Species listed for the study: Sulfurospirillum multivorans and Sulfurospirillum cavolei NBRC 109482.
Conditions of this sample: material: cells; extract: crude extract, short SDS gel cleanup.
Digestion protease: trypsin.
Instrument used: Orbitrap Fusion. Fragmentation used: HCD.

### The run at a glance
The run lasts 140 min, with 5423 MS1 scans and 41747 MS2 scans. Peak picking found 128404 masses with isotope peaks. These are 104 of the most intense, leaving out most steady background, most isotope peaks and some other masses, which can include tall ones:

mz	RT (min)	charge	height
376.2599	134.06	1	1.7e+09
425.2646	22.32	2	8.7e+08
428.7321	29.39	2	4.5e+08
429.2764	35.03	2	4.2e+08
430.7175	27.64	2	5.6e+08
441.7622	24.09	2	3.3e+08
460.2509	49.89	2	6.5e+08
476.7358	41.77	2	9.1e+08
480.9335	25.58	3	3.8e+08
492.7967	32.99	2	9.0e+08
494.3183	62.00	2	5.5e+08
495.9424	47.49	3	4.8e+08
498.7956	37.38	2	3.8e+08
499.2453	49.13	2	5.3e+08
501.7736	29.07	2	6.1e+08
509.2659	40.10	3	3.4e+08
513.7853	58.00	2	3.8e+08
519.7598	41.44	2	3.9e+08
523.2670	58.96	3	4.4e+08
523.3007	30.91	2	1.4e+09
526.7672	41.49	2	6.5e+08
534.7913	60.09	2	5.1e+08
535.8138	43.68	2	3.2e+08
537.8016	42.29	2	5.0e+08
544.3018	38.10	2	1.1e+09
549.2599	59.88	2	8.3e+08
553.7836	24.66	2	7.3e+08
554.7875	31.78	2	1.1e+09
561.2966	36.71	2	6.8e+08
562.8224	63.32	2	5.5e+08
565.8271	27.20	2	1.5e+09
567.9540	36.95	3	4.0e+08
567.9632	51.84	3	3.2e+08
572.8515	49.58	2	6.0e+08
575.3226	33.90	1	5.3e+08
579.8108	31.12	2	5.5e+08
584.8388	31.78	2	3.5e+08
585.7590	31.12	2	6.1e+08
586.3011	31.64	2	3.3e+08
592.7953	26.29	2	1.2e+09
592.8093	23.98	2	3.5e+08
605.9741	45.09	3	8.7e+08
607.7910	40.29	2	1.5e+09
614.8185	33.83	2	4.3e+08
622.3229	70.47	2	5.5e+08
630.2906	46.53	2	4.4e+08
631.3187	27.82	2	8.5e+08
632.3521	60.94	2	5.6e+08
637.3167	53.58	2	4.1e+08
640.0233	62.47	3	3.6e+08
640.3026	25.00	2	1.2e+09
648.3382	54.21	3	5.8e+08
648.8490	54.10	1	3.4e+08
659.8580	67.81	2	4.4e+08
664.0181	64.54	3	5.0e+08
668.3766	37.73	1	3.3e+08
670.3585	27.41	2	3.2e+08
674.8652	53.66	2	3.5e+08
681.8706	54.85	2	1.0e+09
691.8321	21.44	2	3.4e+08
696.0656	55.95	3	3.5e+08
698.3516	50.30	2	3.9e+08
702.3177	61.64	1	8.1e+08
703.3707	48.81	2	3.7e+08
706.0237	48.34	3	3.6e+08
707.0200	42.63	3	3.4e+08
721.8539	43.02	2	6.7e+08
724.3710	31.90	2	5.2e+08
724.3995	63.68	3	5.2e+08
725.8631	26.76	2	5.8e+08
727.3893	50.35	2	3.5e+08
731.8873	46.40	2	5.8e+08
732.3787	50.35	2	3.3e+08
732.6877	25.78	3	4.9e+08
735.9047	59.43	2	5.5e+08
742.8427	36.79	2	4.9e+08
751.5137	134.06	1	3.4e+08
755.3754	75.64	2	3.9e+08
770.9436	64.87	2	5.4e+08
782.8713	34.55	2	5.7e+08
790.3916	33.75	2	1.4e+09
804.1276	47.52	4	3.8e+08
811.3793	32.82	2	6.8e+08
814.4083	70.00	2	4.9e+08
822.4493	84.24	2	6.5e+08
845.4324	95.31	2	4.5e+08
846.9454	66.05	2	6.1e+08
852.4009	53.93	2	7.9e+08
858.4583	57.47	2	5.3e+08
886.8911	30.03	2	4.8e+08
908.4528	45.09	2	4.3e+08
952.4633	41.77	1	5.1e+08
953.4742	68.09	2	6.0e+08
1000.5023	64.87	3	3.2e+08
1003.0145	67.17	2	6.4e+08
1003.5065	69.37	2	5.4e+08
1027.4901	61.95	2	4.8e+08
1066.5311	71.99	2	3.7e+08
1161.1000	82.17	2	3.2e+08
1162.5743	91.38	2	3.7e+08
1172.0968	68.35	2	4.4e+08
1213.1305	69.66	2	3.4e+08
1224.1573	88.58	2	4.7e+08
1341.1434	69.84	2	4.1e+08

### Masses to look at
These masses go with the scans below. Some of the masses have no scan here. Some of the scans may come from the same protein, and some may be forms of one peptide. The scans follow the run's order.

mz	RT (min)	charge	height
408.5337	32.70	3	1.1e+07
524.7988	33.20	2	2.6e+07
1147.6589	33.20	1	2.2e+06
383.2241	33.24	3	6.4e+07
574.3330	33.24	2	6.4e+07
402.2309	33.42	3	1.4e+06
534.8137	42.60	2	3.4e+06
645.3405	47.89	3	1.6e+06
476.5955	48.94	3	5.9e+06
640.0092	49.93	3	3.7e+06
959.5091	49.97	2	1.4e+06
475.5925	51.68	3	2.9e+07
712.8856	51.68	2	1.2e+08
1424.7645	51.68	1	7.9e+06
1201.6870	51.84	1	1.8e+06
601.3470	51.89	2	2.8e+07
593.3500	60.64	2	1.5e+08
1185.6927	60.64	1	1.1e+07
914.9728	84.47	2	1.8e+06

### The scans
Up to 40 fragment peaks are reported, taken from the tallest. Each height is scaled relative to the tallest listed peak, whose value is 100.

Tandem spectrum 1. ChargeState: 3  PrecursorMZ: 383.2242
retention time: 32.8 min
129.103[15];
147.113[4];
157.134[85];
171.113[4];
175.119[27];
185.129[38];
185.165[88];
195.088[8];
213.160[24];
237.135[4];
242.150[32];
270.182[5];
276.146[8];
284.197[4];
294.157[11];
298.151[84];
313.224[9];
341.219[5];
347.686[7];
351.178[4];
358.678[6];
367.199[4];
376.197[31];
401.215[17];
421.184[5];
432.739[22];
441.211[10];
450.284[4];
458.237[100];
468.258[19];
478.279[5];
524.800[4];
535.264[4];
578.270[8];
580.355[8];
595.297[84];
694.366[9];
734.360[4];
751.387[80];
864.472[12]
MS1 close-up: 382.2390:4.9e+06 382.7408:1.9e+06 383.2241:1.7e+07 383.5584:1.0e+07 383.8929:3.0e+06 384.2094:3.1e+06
ID: VLAIGVHGPER [0.99]
Protein: YkgG-like protein (SMUL_1317, A0AA86DXW8)
Peak assignments:
129.103[15] "n/a";
147.113[4] "n/a";
157.134[85] "internal LA-CO";
171.113[4] "internal IG";
175.119[27] "y1+";
185.129[38] "internal LA";
185.165[88] "a2+";
195.088[8] "internal HG";
213.160[24] "b2+";
237.135[4] "internal VH";
242.150[32] "internal AIG";
270.182[5] "internal IGV";
276.146[8] "n/a";
284.197[4] "b3+";
294.157[11] "internal GVH";
298.151[84] "y5++";
313.224[9] "n/a";
341.219[5] "internal AIGV";
347.686[7] "y6++";
351.178[4] "internal GVHG";
358.678[6] "n/a";
367.199[4] "n/a";
376.197[31] "y7++";
401.215[17] "y3+";
421.184[5] "internal HGPE";
432.739[22] "y8++";
441.211[10] "y4-NH3+";
450.284[4] "n/a";
458.237[100] "y4+";
468.258[19] "y9++";
478.279[5] "n/a";
524.800[4] "y10++";
535.264[4] "n/a";
578.270[8] "y5-NH3+";
580.355[8] "n/a";
595.297[84] "y5+";
694.366[9] "y6+";
734.360[4] "y7-NH3+";
751.387[80] "y7+";
864.472[12] "y8+"

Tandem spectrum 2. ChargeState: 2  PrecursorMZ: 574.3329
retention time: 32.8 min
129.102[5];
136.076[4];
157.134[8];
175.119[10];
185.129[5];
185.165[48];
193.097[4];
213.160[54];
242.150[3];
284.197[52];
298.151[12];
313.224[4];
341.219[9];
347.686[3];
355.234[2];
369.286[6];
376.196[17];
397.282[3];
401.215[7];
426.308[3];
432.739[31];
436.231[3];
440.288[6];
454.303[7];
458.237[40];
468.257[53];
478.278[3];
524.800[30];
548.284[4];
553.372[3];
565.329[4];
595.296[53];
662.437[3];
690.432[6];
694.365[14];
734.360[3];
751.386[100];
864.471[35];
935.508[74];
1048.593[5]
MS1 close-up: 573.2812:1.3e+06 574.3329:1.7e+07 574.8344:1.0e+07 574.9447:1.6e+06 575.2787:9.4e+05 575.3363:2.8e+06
Same neutral mass as scan 1, in a different charge state and at about the same time. Shared peaks include scan 1's y6+, y6++, y7+, y7++, y8+, y8++, y9++ and y10++.
ID: VLAIGVHGPER [0.99]
Protein: YkgG-like protein (SMUL_1317, A0AA86DXW8)
Peak assignments:
129.102[5] "n/a";
136.076[4] "n/a";
157.134[8] "internal LA-CO";
175.119[10] "y1+";
185.129[5] "internal LA";
185.165[48] "a2+";
193.097[4] "n/a";
213.160[54] "b2+";
242.150[3] "internal AIG";
284.197[52] "b3+";
298.151[12] "y5++";
313.224[4] "n/a";
341.219[9] "internal AIGV";
347.686[3] "y6++";
355.234[2] "internal LAIG";
369.286[6] "a4+";
376.196[17] "y7++";
397.282[3] "b4+";
401.215[7] "y3+";
426.308[3] "a5+";
432.739[31] "y8++";
436.231[3] "n/a";
440.288[6] "n/a";
454.303[7] "b5+";
458.237[40] "y4+";
468.257[53] "y9++";
478.278[3] "n/a";
524.800[30] "y10++";
548.284[4] "n/a";
553.372[3] "b6+";
565.329[4] "precursor-H2O++";
595.296[53] "y5+";
662.437[3] "a7+";
690.432[6] "b7+";
694.365[14] "y6+";
734.360[3] "y7-NH3+";
751.386[100] "y7+";
864.471[35] "y8+";
935.508[74] "y9+";
1048.593[5] "y10+"

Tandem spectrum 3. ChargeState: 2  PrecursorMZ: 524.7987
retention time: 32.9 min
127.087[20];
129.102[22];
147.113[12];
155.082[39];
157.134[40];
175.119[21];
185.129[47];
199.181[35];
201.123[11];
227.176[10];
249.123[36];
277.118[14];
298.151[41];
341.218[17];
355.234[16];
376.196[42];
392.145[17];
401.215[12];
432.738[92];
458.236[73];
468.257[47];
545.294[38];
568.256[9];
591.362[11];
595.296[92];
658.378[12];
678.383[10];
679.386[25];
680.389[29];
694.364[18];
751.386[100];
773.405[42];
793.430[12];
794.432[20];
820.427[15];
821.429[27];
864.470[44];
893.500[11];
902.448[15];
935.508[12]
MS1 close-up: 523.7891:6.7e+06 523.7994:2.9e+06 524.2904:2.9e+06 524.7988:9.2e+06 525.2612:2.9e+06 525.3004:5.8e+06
Relative to scan 1, the neutral mass is about 99.07 Da lighter. The peaks in common include scan 1's y5+, y5++, y6+, y7+, y7++, y8+, y8++ and y9++. Moved by the same mass: that scan's b3+ to 185.129 (b2+ here).
ID: LAIGVHGPER [0.99]
Protein: YkgG-like protein (SMUL_1317, A0AA86DXW8)
Peak assignments:
127.087[20] "internal GP-CO";
129.102[22] "n/a";
147.113[12] "n/a";
155.082[39] "internal GP";
157.134[40] "a2+";
175.119[21] "y1+";
185.129[47] "b2+";
199.181[35] "n/a";
201.123[11] "n/a";
227.176[10] "n/a";
249.123[36] "n/a";
277.118[14] "n/a";
298.151[41] "y5++";
341.218[17] "internal AIGV";
355.234[16] "b4+";
376.196[42] "y7++";
392.145[17] "n/a";
401.215[12] "y3+";
432.738[92] "y8++";
458.236[73] "y4+";
468.257[47] "y9++";
545.294[38] "n/a";
568.256[9] "n/a";
591.362[11] "b6+";
595.296[92] "y5+";
658.378[12] "n/a";
678.383[10] "n/a";
679.386[25] "n/a";
680.389[29] "n/a";
694.364[18] "y6+";
751.386[100] "y7+";
773.405[42] "n/a";
793.430[12] "n/a";
794.432[20] "n/a";
820.427[15] "n/a";
821.429[27] "n/a";
864.470[44] "y8+";
893.500[11] "n/a";
902.448[15] "n/a";
935.508[12] "y9+"

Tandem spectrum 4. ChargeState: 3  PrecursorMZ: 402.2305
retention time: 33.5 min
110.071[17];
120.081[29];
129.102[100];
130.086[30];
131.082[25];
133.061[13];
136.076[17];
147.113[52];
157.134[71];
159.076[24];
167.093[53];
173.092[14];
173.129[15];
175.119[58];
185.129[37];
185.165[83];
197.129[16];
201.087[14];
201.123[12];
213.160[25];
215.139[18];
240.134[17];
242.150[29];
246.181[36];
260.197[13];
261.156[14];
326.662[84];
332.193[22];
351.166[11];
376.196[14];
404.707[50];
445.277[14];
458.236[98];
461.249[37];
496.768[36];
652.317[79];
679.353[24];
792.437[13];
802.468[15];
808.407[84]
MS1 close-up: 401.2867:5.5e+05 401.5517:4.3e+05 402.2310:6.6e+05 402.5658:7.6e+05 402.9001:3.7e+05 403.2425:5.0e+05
Relative to scan 2, the neutral mass is about 57.02 Da heavier. Shared peaks include scan 2's b2+, y1+ and y4+. Moved by the same mass, divided by the ion's charge: scan 2's y5+ to 652.317, y5++ to 326.662, y6++ to 376.196, y7+ to 808.407, y7++ to 404.707.
ID: VLAIGVH(+57.02)GPER [0.75]
Protein: YkgG-like protein (SMUL_1317, A0AA86DXW8), if the peptide is right
Peak assignments:
110.071[17] "immonium H";
120.081[29] "n/a";
129.102[100] "n/a";
130.086[30] "n/a";
131.082[25] "n/a";
133.061[13] "n/a";
136.076[17] "n/a";
147.113[52] "n/a";
157.134[71] "internal LA-CO";
159.076[24] "n/a";
167.093[53] "n/a";
173.092[14] "n/a";
173.129[15] "n/a";
175.119[58] "y1+";
185.129[37] "internal LA";
185.165[83] "a2+";
197.129[16] "n/a";
201.087[14] "n/a";
201.123[12] "n/a";
213.160[25] "b2+";
215.139[18] "n/a";
240.134[17] "n/a";
242.150[29] "internal AIG";
246.181[36] "n/a";
260.197[13] "n/a";
261.156[14] "n/a";
326.662[84] "y5++";
332.193[22] "n/a";
351.166[11] "n/a";
376.196[14] "y6++";
404.707[50] "y7++";
445.277[14] "n/a";
458.236[98] "y4+";
461.249[37] "y8++";
496.768[36] "y9++";
652.317[79] "y5+";
679.353[24] "n/a";
792.437[13] "n/a";
802.468[15] "n/a";
808.407[84] "y7+"

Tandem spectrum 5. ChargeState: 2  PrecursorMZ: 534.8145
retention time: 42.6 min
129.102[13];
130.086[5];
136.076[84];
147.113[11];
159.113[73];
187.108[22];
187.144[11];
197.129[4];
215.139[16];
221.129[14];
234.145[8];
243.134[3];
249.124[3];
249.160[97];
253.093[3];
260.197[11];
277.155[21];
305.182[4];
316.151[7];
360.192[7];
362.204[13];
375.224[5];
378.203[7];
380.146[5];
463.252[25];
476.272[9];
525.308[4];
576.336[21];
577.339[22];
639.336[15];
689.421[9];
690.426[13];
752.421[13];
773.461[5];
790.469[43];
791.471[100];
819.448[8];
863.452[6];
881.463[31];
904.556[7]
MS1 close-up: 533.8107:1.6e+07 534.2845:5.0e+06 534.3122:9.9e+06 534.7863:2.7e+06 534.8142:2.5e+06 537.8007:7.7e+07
ID: YITLITGASK via the M+2 peak [0.99]
Protein: YkgG-like protein (SMUL_1317, A0AA86DXW8)
Peak assignments:
129.102[13] "y1-H2O+";
130.086[5] "y1-NH3+";
136.076[84] "immonium Y";
147.113[11] "y1+";
159.113[73] "n/a";
187.108[22] "n/a";
187.144[11] "internal IT-CO";
197.129[4] "internal IT-H2O";
215.139[16] "internal IT";
221.129[14] "n/a";
234.145[8] "y2+";
243.134[3] "n/a";
249.124[3] "n/a";
249.160[97] "a2+";
253.093[3] "n/a";
260.197[11] "n/a";
277.155[21] "b2+";
305.182[4] "y3+";
316.151[7] "n/a";
360.192[7] "b3-H2O+";
362.204[13] "y4+";
375.224[5] "n/a";
378.203[7] "b3+";
380.146[5] "n/a";
463.252[25] "y5+";
476.272[9] "n/a";
525.308[4] "n/a";
576.336[21] "y6+";
577.339[22] "y6+ iso1";
639.336[15] "n/a";
689.421[9] "y7+";
690.426[13] "y7+ iso1";
752.421[13] "n/a";
773.461[5] "n/a";
790.469[43] "y8+";
791.471[100] "y8+ iso1";
819.448[8] "n/a";
863.452[6] "n/a";
881.463[31] "n/a";
904.556[7] "n/a"

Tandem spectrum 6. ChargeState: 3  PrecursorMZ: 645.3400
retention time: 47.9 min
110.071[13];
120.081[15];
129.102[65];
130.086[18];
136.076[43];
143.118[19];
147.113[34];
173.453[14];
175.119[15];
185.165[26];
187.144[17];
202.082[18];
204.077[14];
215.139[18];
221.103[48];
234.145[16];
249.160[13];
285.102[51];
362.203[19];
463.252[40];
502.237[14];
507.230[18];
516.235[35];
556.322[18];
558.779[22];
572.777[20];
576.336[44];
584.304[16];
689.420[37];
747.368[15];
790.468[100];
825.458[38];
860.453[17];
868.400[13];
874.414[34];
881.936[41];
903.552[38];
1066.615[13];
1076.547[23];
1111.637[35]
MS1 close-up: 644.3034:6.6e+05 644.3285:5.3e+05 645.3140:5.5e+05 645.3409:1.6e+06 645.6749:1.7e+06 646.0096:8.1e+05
ID: M(+15.99)HPKDDKYITLITGASK [0.99]
Protein: YkgG-like protein (SMUL_1317, A0AA86DXW8)
Peak assignments:
110.071[13] "immonium H";
120.081[15] "n/a";
129.102[65] "y1-H2O+";
130.086[18] "y1-NH3+";
136.076[43] "immonium Y";
143.118[19] "n/a";
147.113[34] "y1+";
173.453[14] "n/a";
175.119[15] "n/a";
185.165[26] "n/a";
187.144[17] "internal IT-CO";
202.082[18] "n/a";
204.077[14] "n/a";
215.139[18] "internal IT";
221.103[48] "b2-CH4SO+";
234.145[16] "y2+";
249.160[13] "n/a";
285.102[51] "b2+";
362.203[19] "y4+";
463.252[40] "y5+";
502.237[14] "n/a";
507.230[18] "b8-H2O++";
516.235[35] "b8++";
556.322[18] "n/a";
558.779[22] "n/a";
572.777[20] "b9++";
576.336[44] "y6+";
584.304[16] "internal PKDDK";
689.420[37] "y7+";
747.368[15] "internal PKDDKY";
790.468[100] "y8+";
825.458[38] "y15++";
860.453[17] "n/a";
868.400[13] "b7+";
874.414[34] "n/a";
881.936[41] "n/a";
903.552[38] "y9+";
1066.615[13] "y10+";
1076.547[23] "n/a";
1111.637[35] "n/a"

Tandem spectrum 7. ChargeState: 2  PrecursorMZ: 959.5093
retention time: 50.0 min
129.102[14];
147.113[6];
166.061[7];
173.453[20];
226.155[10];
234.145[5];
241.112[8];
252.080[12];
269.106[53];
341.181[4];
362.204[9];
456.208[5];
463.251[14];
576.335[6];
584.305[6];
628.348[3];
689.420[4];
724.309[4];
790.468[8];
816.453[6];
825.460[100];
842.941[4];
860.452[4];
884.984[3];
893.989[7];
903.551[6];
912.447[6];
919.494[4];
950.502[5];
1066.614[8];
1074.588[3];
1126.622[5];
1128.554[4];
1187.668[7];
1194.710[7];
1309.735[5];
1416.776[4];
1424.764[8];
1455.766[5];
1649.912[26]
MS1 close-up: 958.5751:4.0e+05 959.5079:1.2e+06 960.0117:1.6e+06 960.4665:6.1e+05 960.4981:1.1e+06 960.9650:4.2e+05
Relative to scan 6, this peptide measures about 15.99 Da lighter. The peaks in common include that scan's y4+, y5+, y6+, y7+, y8+, y9+, y10+ and y15++. Moved by the same mass: scan 6's b2+ to 269.106.
ID: MHPKDDKYITLITGASK [0.99]
Protein: YkgG-like protein (SMUL_1317, A0AA86DXW8)
Peak assignments:
129.102[14] "y1-H2O+";
147.113[6] "y1+";
166.061[7] "n/a";
173.453[20] "n/a";
226.155[10] "internal PK";
234.145[5] "y2+";
241.112[8] "a2+";
252.080[12] "n/a";
269.106[53] "b2+";
341.181[4] "internal PKD";
362.204[9] "y4+";
456.208[5] "internal PKDD";
463.251[14] "y5+";
576.335[6] "y6+";
584.305[6] "internal PKDDK";
628.348[3] "n/a";
689.420[4] "y7+";
724.309[4] "b6+";
790.468[8] "y8+";
816.453[6] "y15-H2O++";
825.460[100] "y15++";
842.941[4] "b15++";
860.452[4] "n/a";
884.984[3] "y16-H2O++";
893.989[7] "y16++";
903.551[6] "y9+";
912.447[6] "n/a";
919.494[4] "n/a";
950.502[5] "precursor-H2O++";
1066.614[8] "y10+";
1074.588[3] "n/a";
1126.622[5] "n/a";
1128.554[4] "b9+";
1187.668[7] "n/a";
1194.710[7] "y11+";
1309.735[5] "y12+";
1416.776[4] "n/a";
1424.764[8] "y13+";
1455.766[5] "b12+";
1649.912[26] "y15+"

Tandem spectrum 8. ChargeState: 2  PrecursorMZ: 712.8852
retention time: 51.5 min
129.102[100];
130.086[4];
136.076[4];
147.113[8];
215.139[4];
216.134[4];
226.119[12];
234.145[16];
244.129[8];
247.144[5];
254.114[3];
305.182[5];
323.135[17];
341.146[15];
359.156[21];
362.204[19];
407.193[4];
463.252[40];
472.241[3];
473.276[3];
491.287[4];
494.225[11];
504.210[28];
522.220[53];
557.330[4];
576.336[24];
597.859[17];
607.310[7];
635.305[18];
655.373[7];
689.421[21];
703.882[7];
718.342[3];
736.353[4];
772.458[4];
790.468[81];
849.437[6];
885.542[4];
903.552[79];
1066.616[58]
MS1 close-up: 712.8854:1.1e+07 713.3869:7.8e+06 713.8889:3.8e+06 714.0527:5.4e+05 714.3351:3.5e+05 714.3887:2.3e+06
Relative to scan 7, the neutral mass is about 493.25 Da lighter. The peaks in common include that scan's y2+, y4+, y5+, y6+, y7+, y8+, y9+ and y10+. Moved by the same mass: that scan's b9+ to 635.305 (b5+ here).
ID: DDKYITLITGASK [0.99]
Protein: YkgG-like protein (SMUL_1317, A0AA86DXW8)
Peak assignments:
129.102[100] "y1-H2O+";
130.086[4] "y1-NH3+";
136.076[4] "immonium Y";
147.113[8] "y1+";
215.139[4] "internal IT";
216.134[4] "y2-H2O+";
226.119[12] "n/a";
234.145[16] "y2+";
244.129[8] "internal DK";
247.144[5] "n/a";
254.114[3] "n/a";
305.182[5] "y3+";
323.135[17] "n/a";
341.146[15] "b3-H2O+";
359.156[21] "b3+";
362.204[19] "y4+";
407.193[4] "internal DKY";
463.252[40] "y5+";
472.241[3] "n/a";
473.276[3] "n/a";
491.287[4] "internal YITL";
494.225[11] "a4+";
504.210[28] "b4-H2O+";
522.220[53] "b4+";
557.330[4] "n/a";
576.336[24] "y6+";
597.859[17] "y11++";
607.310[7] "a5+";
635.305[18] "b5+";
655.373[7] "y12++";
689.421[21] "y7+";
703.882[7] "precursor-H2O++";
718.342[3] "b6-H2O+";
736.353[4] "b6+";
772.458[4] "y8-H2O+";
790.468[81] "y8+";
849.437[6] "b7+";
885.542[4] "y9-H2O+";
903.552[79] "y9+";
1066.616[58] "y10+"

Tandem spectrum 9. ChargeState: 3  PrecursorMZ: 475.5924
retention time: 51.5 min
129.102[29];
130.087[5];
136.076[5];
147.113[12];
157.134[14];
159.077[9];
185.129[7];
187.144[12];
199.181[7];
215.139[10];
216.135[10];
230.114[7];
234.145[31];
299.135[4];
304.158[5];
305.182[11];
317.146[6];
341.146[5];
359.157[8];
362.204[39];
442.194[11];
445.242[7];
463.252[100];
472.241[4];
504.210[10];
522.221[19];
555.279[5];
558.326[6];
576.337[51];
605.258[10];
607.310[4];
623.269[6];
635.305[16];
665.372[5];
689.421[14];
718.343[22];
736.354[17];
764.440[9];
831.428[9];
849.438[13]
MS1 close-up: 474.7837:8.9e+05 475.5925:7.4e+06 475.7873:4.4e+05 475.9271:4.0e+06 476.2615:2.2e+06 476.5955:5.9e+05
Same neutral mass as scan 8, in a different charge state and at about the same time. Shared peaks include scan 8's b7+, y1+, y2+, y3+, y4+, y5+, y6+ and y7+.
ID: DDKYITLITGASK [0.99]
Protein: YkgG-like protein (SMUL_1317, A0AA86DXW8)
Peak assignments:
129.102[29] "y1-H2O+";
130.087[5] "y1-NH3+";
136.076[5] "immonium Y";
147.113[12] "y1+";
157.134[14] "n/a";
159.077[9] "internal TG";
185.129[7] "n/a";
187.144[12] "internal IT-CO";
199.181[7] "n/a";
215.139[10] "internal IT";
216.135[10] "y2-H2O+";
230.114[7] "internal TGA";
234.145[31] "y2+";
299.135[4] "n/a";
304.158[5] "n/a";
305.182[11] "y3+";
317.146[6] "internal TGAS";
341.146[5] "b3-H2O+";
359.157[8] "b3+";
362.204[39] "y4+";
442.194[11] "n/a";
445.242[7] "y5-H2O+";
463.252[100] "y5+";
472.241[4] "n/a";
504.210[10] "b4-H2O+";
522.221[19] "b4+";
555.279[5] "n/a";
558.326[6] "y6-H2O+";
576.337[51] "y6+";
605.258[10] "n/a";
607.310[4] "a5+";
623.269[6] "n/a";
635.305[16] "b5+";
665.372[5] "n/a";
689.421[14] "y7+";
718.343[22] "b6-H2O+";
736.354[17] "b6+";
764.440[9] "n/a";
831.428[9] "b7-H2O+";
849.438[13] "b7+"

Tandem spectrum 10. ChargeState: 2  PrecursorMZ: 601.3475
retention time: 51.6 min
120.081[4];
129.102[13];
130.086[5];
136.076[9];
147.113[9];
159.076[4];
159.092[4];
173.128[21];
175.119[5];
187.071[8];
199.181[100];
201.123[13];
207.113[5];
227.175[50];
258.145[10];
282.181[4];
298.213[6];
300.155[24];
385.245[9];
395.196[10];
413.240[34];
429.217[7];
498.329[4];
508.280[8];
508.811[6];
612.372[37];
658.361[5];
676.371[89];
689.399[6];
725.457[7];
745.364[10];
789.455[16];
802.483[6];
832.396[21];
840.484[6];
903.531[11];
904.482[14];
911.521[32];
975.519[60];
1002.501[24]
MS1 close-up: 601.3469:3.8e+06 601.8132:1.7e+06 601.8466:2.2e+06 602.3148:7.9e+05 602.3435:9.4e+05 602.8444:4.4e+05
ID: IIADIPALM(+15.99)TK [0.99]
Protein: YkgG-like protein (SMUL_1317, A0AA86DXW8)
Peak assignments:
120.081[4] "n/a";
129.102[13] "y1-H2O+";
130.086[5] "y1-NH3+";
136.076[9] "n/a";
147.113[9] "y1+";
159.076[4] "internal AD-CO";
159.092[4] "n/a";
173.128[21] "n/a";
175.119[5] "n/a";
187.071[8] "internal AD";
199.181[100] "a2+";
201.123[13] "n/a";
207.113[5] "n/a";
227.175[50] "b2+";
258.145[10] "n/a";
282.181[4] "internal IPA";
298.213[6] "b3+";
300.155[24] "internal IAD";
385.245[9] "a4+";
395.196[10] "y3+";
413.240[34] "b4+";
429.217[7] "internal PALM(+15.99)";
498.329[4] "n/a";
508.280[8] "y4+";
508.811[6] "n/a";
612.372[37] "y6-CH4SO+";
658.361[5] "y6-H2O+";
676.371[89] "y6+";
689.399[6] "n/a";
725.457[7] "y7-CH4SO+";
745.364[10] "n/a";
789.455[16] "y7+";
802.483[6] "n/a";
832.396[21] "n/a";
840.484[6] "y8-CH4SO+";
903.531[11] "n/a";
904.482[14] "y8+";
911.521[32] "y9-CH4SO+";
975.519[60] "y9+";
1002.501[24] "n/a"
Probable second peptide in the scan: SIGLSGWTPER [z=2] - 175.119: y1+, 201.123: b2+, 258.145: b3+, 745.364: y6+, 832.396: y7+, 1002.501: y9+

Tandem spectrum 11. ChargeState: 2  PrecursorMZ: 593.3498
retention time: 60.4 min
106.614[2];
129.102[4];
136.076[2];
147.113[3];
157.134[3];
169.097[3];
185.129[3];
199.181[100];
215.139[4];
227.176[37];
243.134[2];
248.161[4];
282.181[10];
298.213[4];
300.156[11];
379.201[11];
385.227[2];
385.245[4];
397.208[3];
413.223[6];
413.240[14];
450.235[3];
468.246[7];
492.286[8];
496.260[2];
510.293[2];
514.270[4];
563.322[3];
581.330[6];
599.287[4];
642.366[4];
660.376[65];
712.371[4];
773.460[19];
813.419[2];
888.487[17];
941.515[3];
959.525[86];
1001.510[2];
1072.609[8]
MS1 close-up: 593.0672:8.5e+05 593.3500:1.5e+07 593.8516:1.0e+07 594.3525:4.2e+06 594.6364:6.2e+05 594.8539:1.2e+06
Against scan 10, this peptide measures about 16.00 Da lighter. Recurring here: scan 10's b2+, b3+, b4+ and y1+. Moved by the same mass: that scan's y3+ to 379.201, y4+ to 492.286, y6+ to 660.376, y7+ to 773.460, y8+ to 888.487.
ID: IIADIPALMTK [0.99]
Protein: YkgG-like protein (SMUL_1317, A0AA86DXW8)
Peak assignments:
106.614[2] "n/a";
129.102[4] "y1-H2O+";
136.076[2] "n/a";
147.113[3] "y1+";
157.134[3] "internal IA-CO";
169.097[3] "internal PA";
185.129[3] "internal IA";
199.181[100] "a2+";
215.139[4] "n/a";
227.176[37] "b2+";
243.134[2] "n/a";
248.161[4] "y2+";
282.181[10] "internal IPA";
298.213[4] "b3+";
300.156[11] "internal IAD";
379.201[11] "y3+";
385.227[2] "n/a";
385.245[4] "a4+";
397.208[3] "internal ADIP";
413.223[6] "internal PALM";
413.240[14] "b4+";
450.235[3] "n/a";
468.246[7] "n/a";
492.286[8] "y4+";
496.260[2] "n/a";
510.293[2] "n/a";
514.270[4] "internal PALMT";
563.322[3] "y5+";
581.330[6] "n/a";
599.287[4] "n/a";
642.366[4] "y6-H2O+";
660.376[65] "y6+";
712.371[4] "n/a";
773.460[19] "y7+";
813.419[2] "n/a";
888.487[17] "y8+";
941.515[3] "y9-H2O+";
959.525[86] "y9+";
1001.510[2] "n/a";
1072.609[8] "y10+"

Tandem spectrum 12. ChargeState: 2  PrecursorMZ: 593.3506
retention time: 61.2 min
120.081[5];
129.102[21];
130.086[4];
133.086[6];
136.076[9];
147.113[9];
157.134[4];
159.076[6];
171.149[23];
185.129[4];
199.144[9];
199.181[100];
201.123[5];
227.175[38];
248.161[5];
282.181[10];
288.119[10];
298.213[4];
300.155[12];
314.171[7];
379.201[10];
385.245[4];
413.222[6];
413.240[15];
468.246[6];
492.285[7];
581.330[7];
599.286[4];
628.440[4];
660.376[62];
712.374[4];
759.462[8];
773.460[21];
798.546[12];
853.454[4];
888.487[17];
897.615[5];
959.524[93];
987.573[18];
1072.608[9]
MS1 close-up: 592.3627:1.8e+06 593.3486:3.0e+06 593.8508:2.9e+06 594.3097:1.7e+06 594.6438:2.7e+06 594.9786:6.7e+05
Same precursor as scan 11. Shared peaks include that scan's y2+, y3+, y4+, y6+, y7+, y8+, y9+ and y10+.
ID: IIADIPALMTK [0.99]
Protein: YkgG-like protein (SMUL_1317, A0AA86DXW8)
Peak assignments:
120.081[5] "n/a";
129.102[21] "y1-H2O+";
130.086[4] "y1-NH3+";
133.086[6] "n/a";
136.076[9] "n/a";
147.113[9] "y1+";
157.134[4] "internal IA-CO";
159.076[6] "n/a";
171.149[23] "n/a";
185.129[4] "internal IA";
199.144[9] "n/a";
199.181[100] "a2+";
201.123[5] "n/a";
227.175[38] "b2+";
248.161[5] "y2+";
282.181[10] "internal IPA";
288.119[10] "n/a";
298.213[4] "b3+";
300.155[12] "internal IAD";
314.171[7] "n/a";
379.201[10] "y3+";
385.245[4] "a4+";
413.222[6] "internal PALM";
413.240[15] "b4+";
468.246[6] "n/a";
492.285[7] "y4+";
581.330[7] "n/a";
599.286[4] "n/a";
628.440[4] "n/a";
660.376[62] "y6+";
712.374[4] "n/a";
759.462[8] "n/a";
773.460[21] "y7+";
798.546[12] "n/a";
853.454[4] "n/a";
888.487[17] "y8+";
897.615[5] "n/a";
959.524[93] "y9+";
987.573[18] "n/a";
1072.608[9] "y10+"

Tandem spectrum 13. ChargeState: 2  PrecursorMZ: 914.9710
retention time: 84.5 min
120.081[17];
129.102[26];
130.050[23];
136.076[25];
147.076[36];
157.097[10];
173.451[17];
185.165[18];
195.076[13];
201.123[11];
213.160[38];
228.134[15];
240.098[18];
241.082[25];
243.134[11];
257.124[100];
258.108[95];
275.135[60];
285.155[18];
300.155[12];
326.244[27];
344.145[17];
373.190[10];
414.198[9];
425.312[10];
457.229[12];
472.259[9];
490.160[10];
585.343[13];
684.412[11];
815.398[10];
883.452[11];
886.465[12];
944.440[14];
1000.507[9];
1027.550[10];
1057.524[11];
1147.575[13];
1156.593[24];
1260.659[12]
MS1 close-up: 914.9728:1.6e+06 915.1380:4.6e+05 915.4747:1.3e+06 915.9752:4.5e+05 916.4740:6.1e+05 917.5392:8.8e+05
ID: LVIVC(+57.02)VDDLELEGVQQ [0.99]
Protein: YkgG-like protein (SMUL_1317, A0AA86DXW8)
Peak assignments:
120.081[17] "n/a";
129.102[26] "internal GV-CO";
130.050[23] "y1-NH3+";
136.076[25] "n/a";
147.076[36] "y1+";
157.097[10] "internal GV";
173.451[17] "n/a";
185.165[18] "a2+";
195.076[13] "n/a";
201.123[11] "n/a";
213.160[38] "b2+";
228.134[15] "internal VQ";
240.098[18] "n/a";
241.082[25] "n/a";
243.134[11] "internal LE";
257.124[100] "y2-H2O+";
258.108[95] "y2-NH3+";
275.135[60] "y2+";
285.155[18] "internal GVQ";
300.155[12] "internal LEG";
326.244[27] "b3+";
344.145[17] "n/a";
373.190[10] "internal IVC(+57.02)";
414.198[9] "y4-NH3+";
425.312[10] "b4+";
457.229[12] "n/a";
472.259[9] "internal VIVC(+57.02)";
490.160[10] "internal C(+57.02)VDD";
585.343[13] "b5+";
684.412[11] "b6+";
815.398[10] "n/a";
883.452[11] "n/a";
886.465[12] "n/a";
944.440[14] "n/a";
1000.507[9] "n/a";
1027.550[10] "b9+";
1057.524[11] "n/a";
1147.575[13] "n/a";
1156.593[24] "b10+";
1260.659[12] "n/a"
Probable second peptide in the scan: LDDIIIFNPLSEDGLR [z=2] - 344.145: b3+, 457.229: b4+, 886.465: y8+, 1000.507: y9+, 1147.575: y10+, 1260.659: y11+

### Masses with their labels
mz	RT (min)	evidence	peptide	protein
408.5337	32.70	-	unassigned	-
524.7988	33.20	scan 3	LAIGVHGPER	YkgG-like protein (A0AA86DXW8)
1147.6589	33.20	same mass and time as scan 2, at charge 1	VLAIGVHGPER	YkgG-like protein (A0AA86DXW8)
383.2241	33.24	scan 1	VLAIGVHGPER	YkgG-like protein (A0AA86DXW8)
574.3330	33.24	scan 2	VLAIGVHGPER	YkgG-like protein (A0AA86DXW8)
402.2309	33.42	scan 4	VLAIGVH(+57.02)GPER (uncertain)	YkgG-like protein (A0AA86DXW8), if the peptide is right
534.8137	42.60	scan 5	YITLITGASK via the M+2 peak	YkgG-like protein (A0AA86DXW8)
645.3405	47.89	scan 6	M(+15.99)HPKDDKYITLITGASK	YkgG-like protein (A0AA86DXW8)
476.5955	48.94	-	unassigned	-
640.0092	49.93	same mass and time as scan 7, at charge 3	MHPKDDKYITLITGASK	YkgG-like protein (A0AA86DXW8)
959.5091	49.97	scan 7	MHPKDDKYITLITGASK	YkgG-like protein (A0AA86DXW8)
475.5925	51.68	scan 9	DDKYITLITGASK	YkgG-like protein (A0AA86DXW8)
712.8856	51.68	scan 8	DDKYITLITGASK	YkgG-like protein (A0AA86DXW8)
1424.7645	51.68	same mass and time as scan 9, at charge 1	DDKYITLITGASK	YkgG-like protein (A0AA86DXW8)
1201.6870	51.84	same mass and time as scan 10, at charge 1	IIADIPALM(+15.99)TK	YkgG-like protein (A0AA86DXW8)
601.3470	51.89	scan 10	IIADIPALM(+15.99)TK	YkgG-like protein (A0AA86DXW8)
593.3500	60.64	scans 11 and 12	IIADIPALMTK	YkgG-like protein (A0AA86DXW8)
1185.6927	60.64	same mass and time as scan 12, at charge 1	IIADIPALMTK	YkgG-like protein (A0AA86DXW8)
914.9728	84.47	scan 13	LVIVC(+57.02)VDDLELEGVQQ	YkgG-like protein (A0AA86DXW8)

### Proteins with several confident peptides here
- Scans 1, 2, 3, 5, 6, 7, 8, 9, 10, 11, 12 and 13: 7 peptides of YkgG-like protein (SMUL_1317, A0AA86DXW8). These scans cover residues 127-154 and 161-187 of its 187 residues. Scan 4 may belong here too.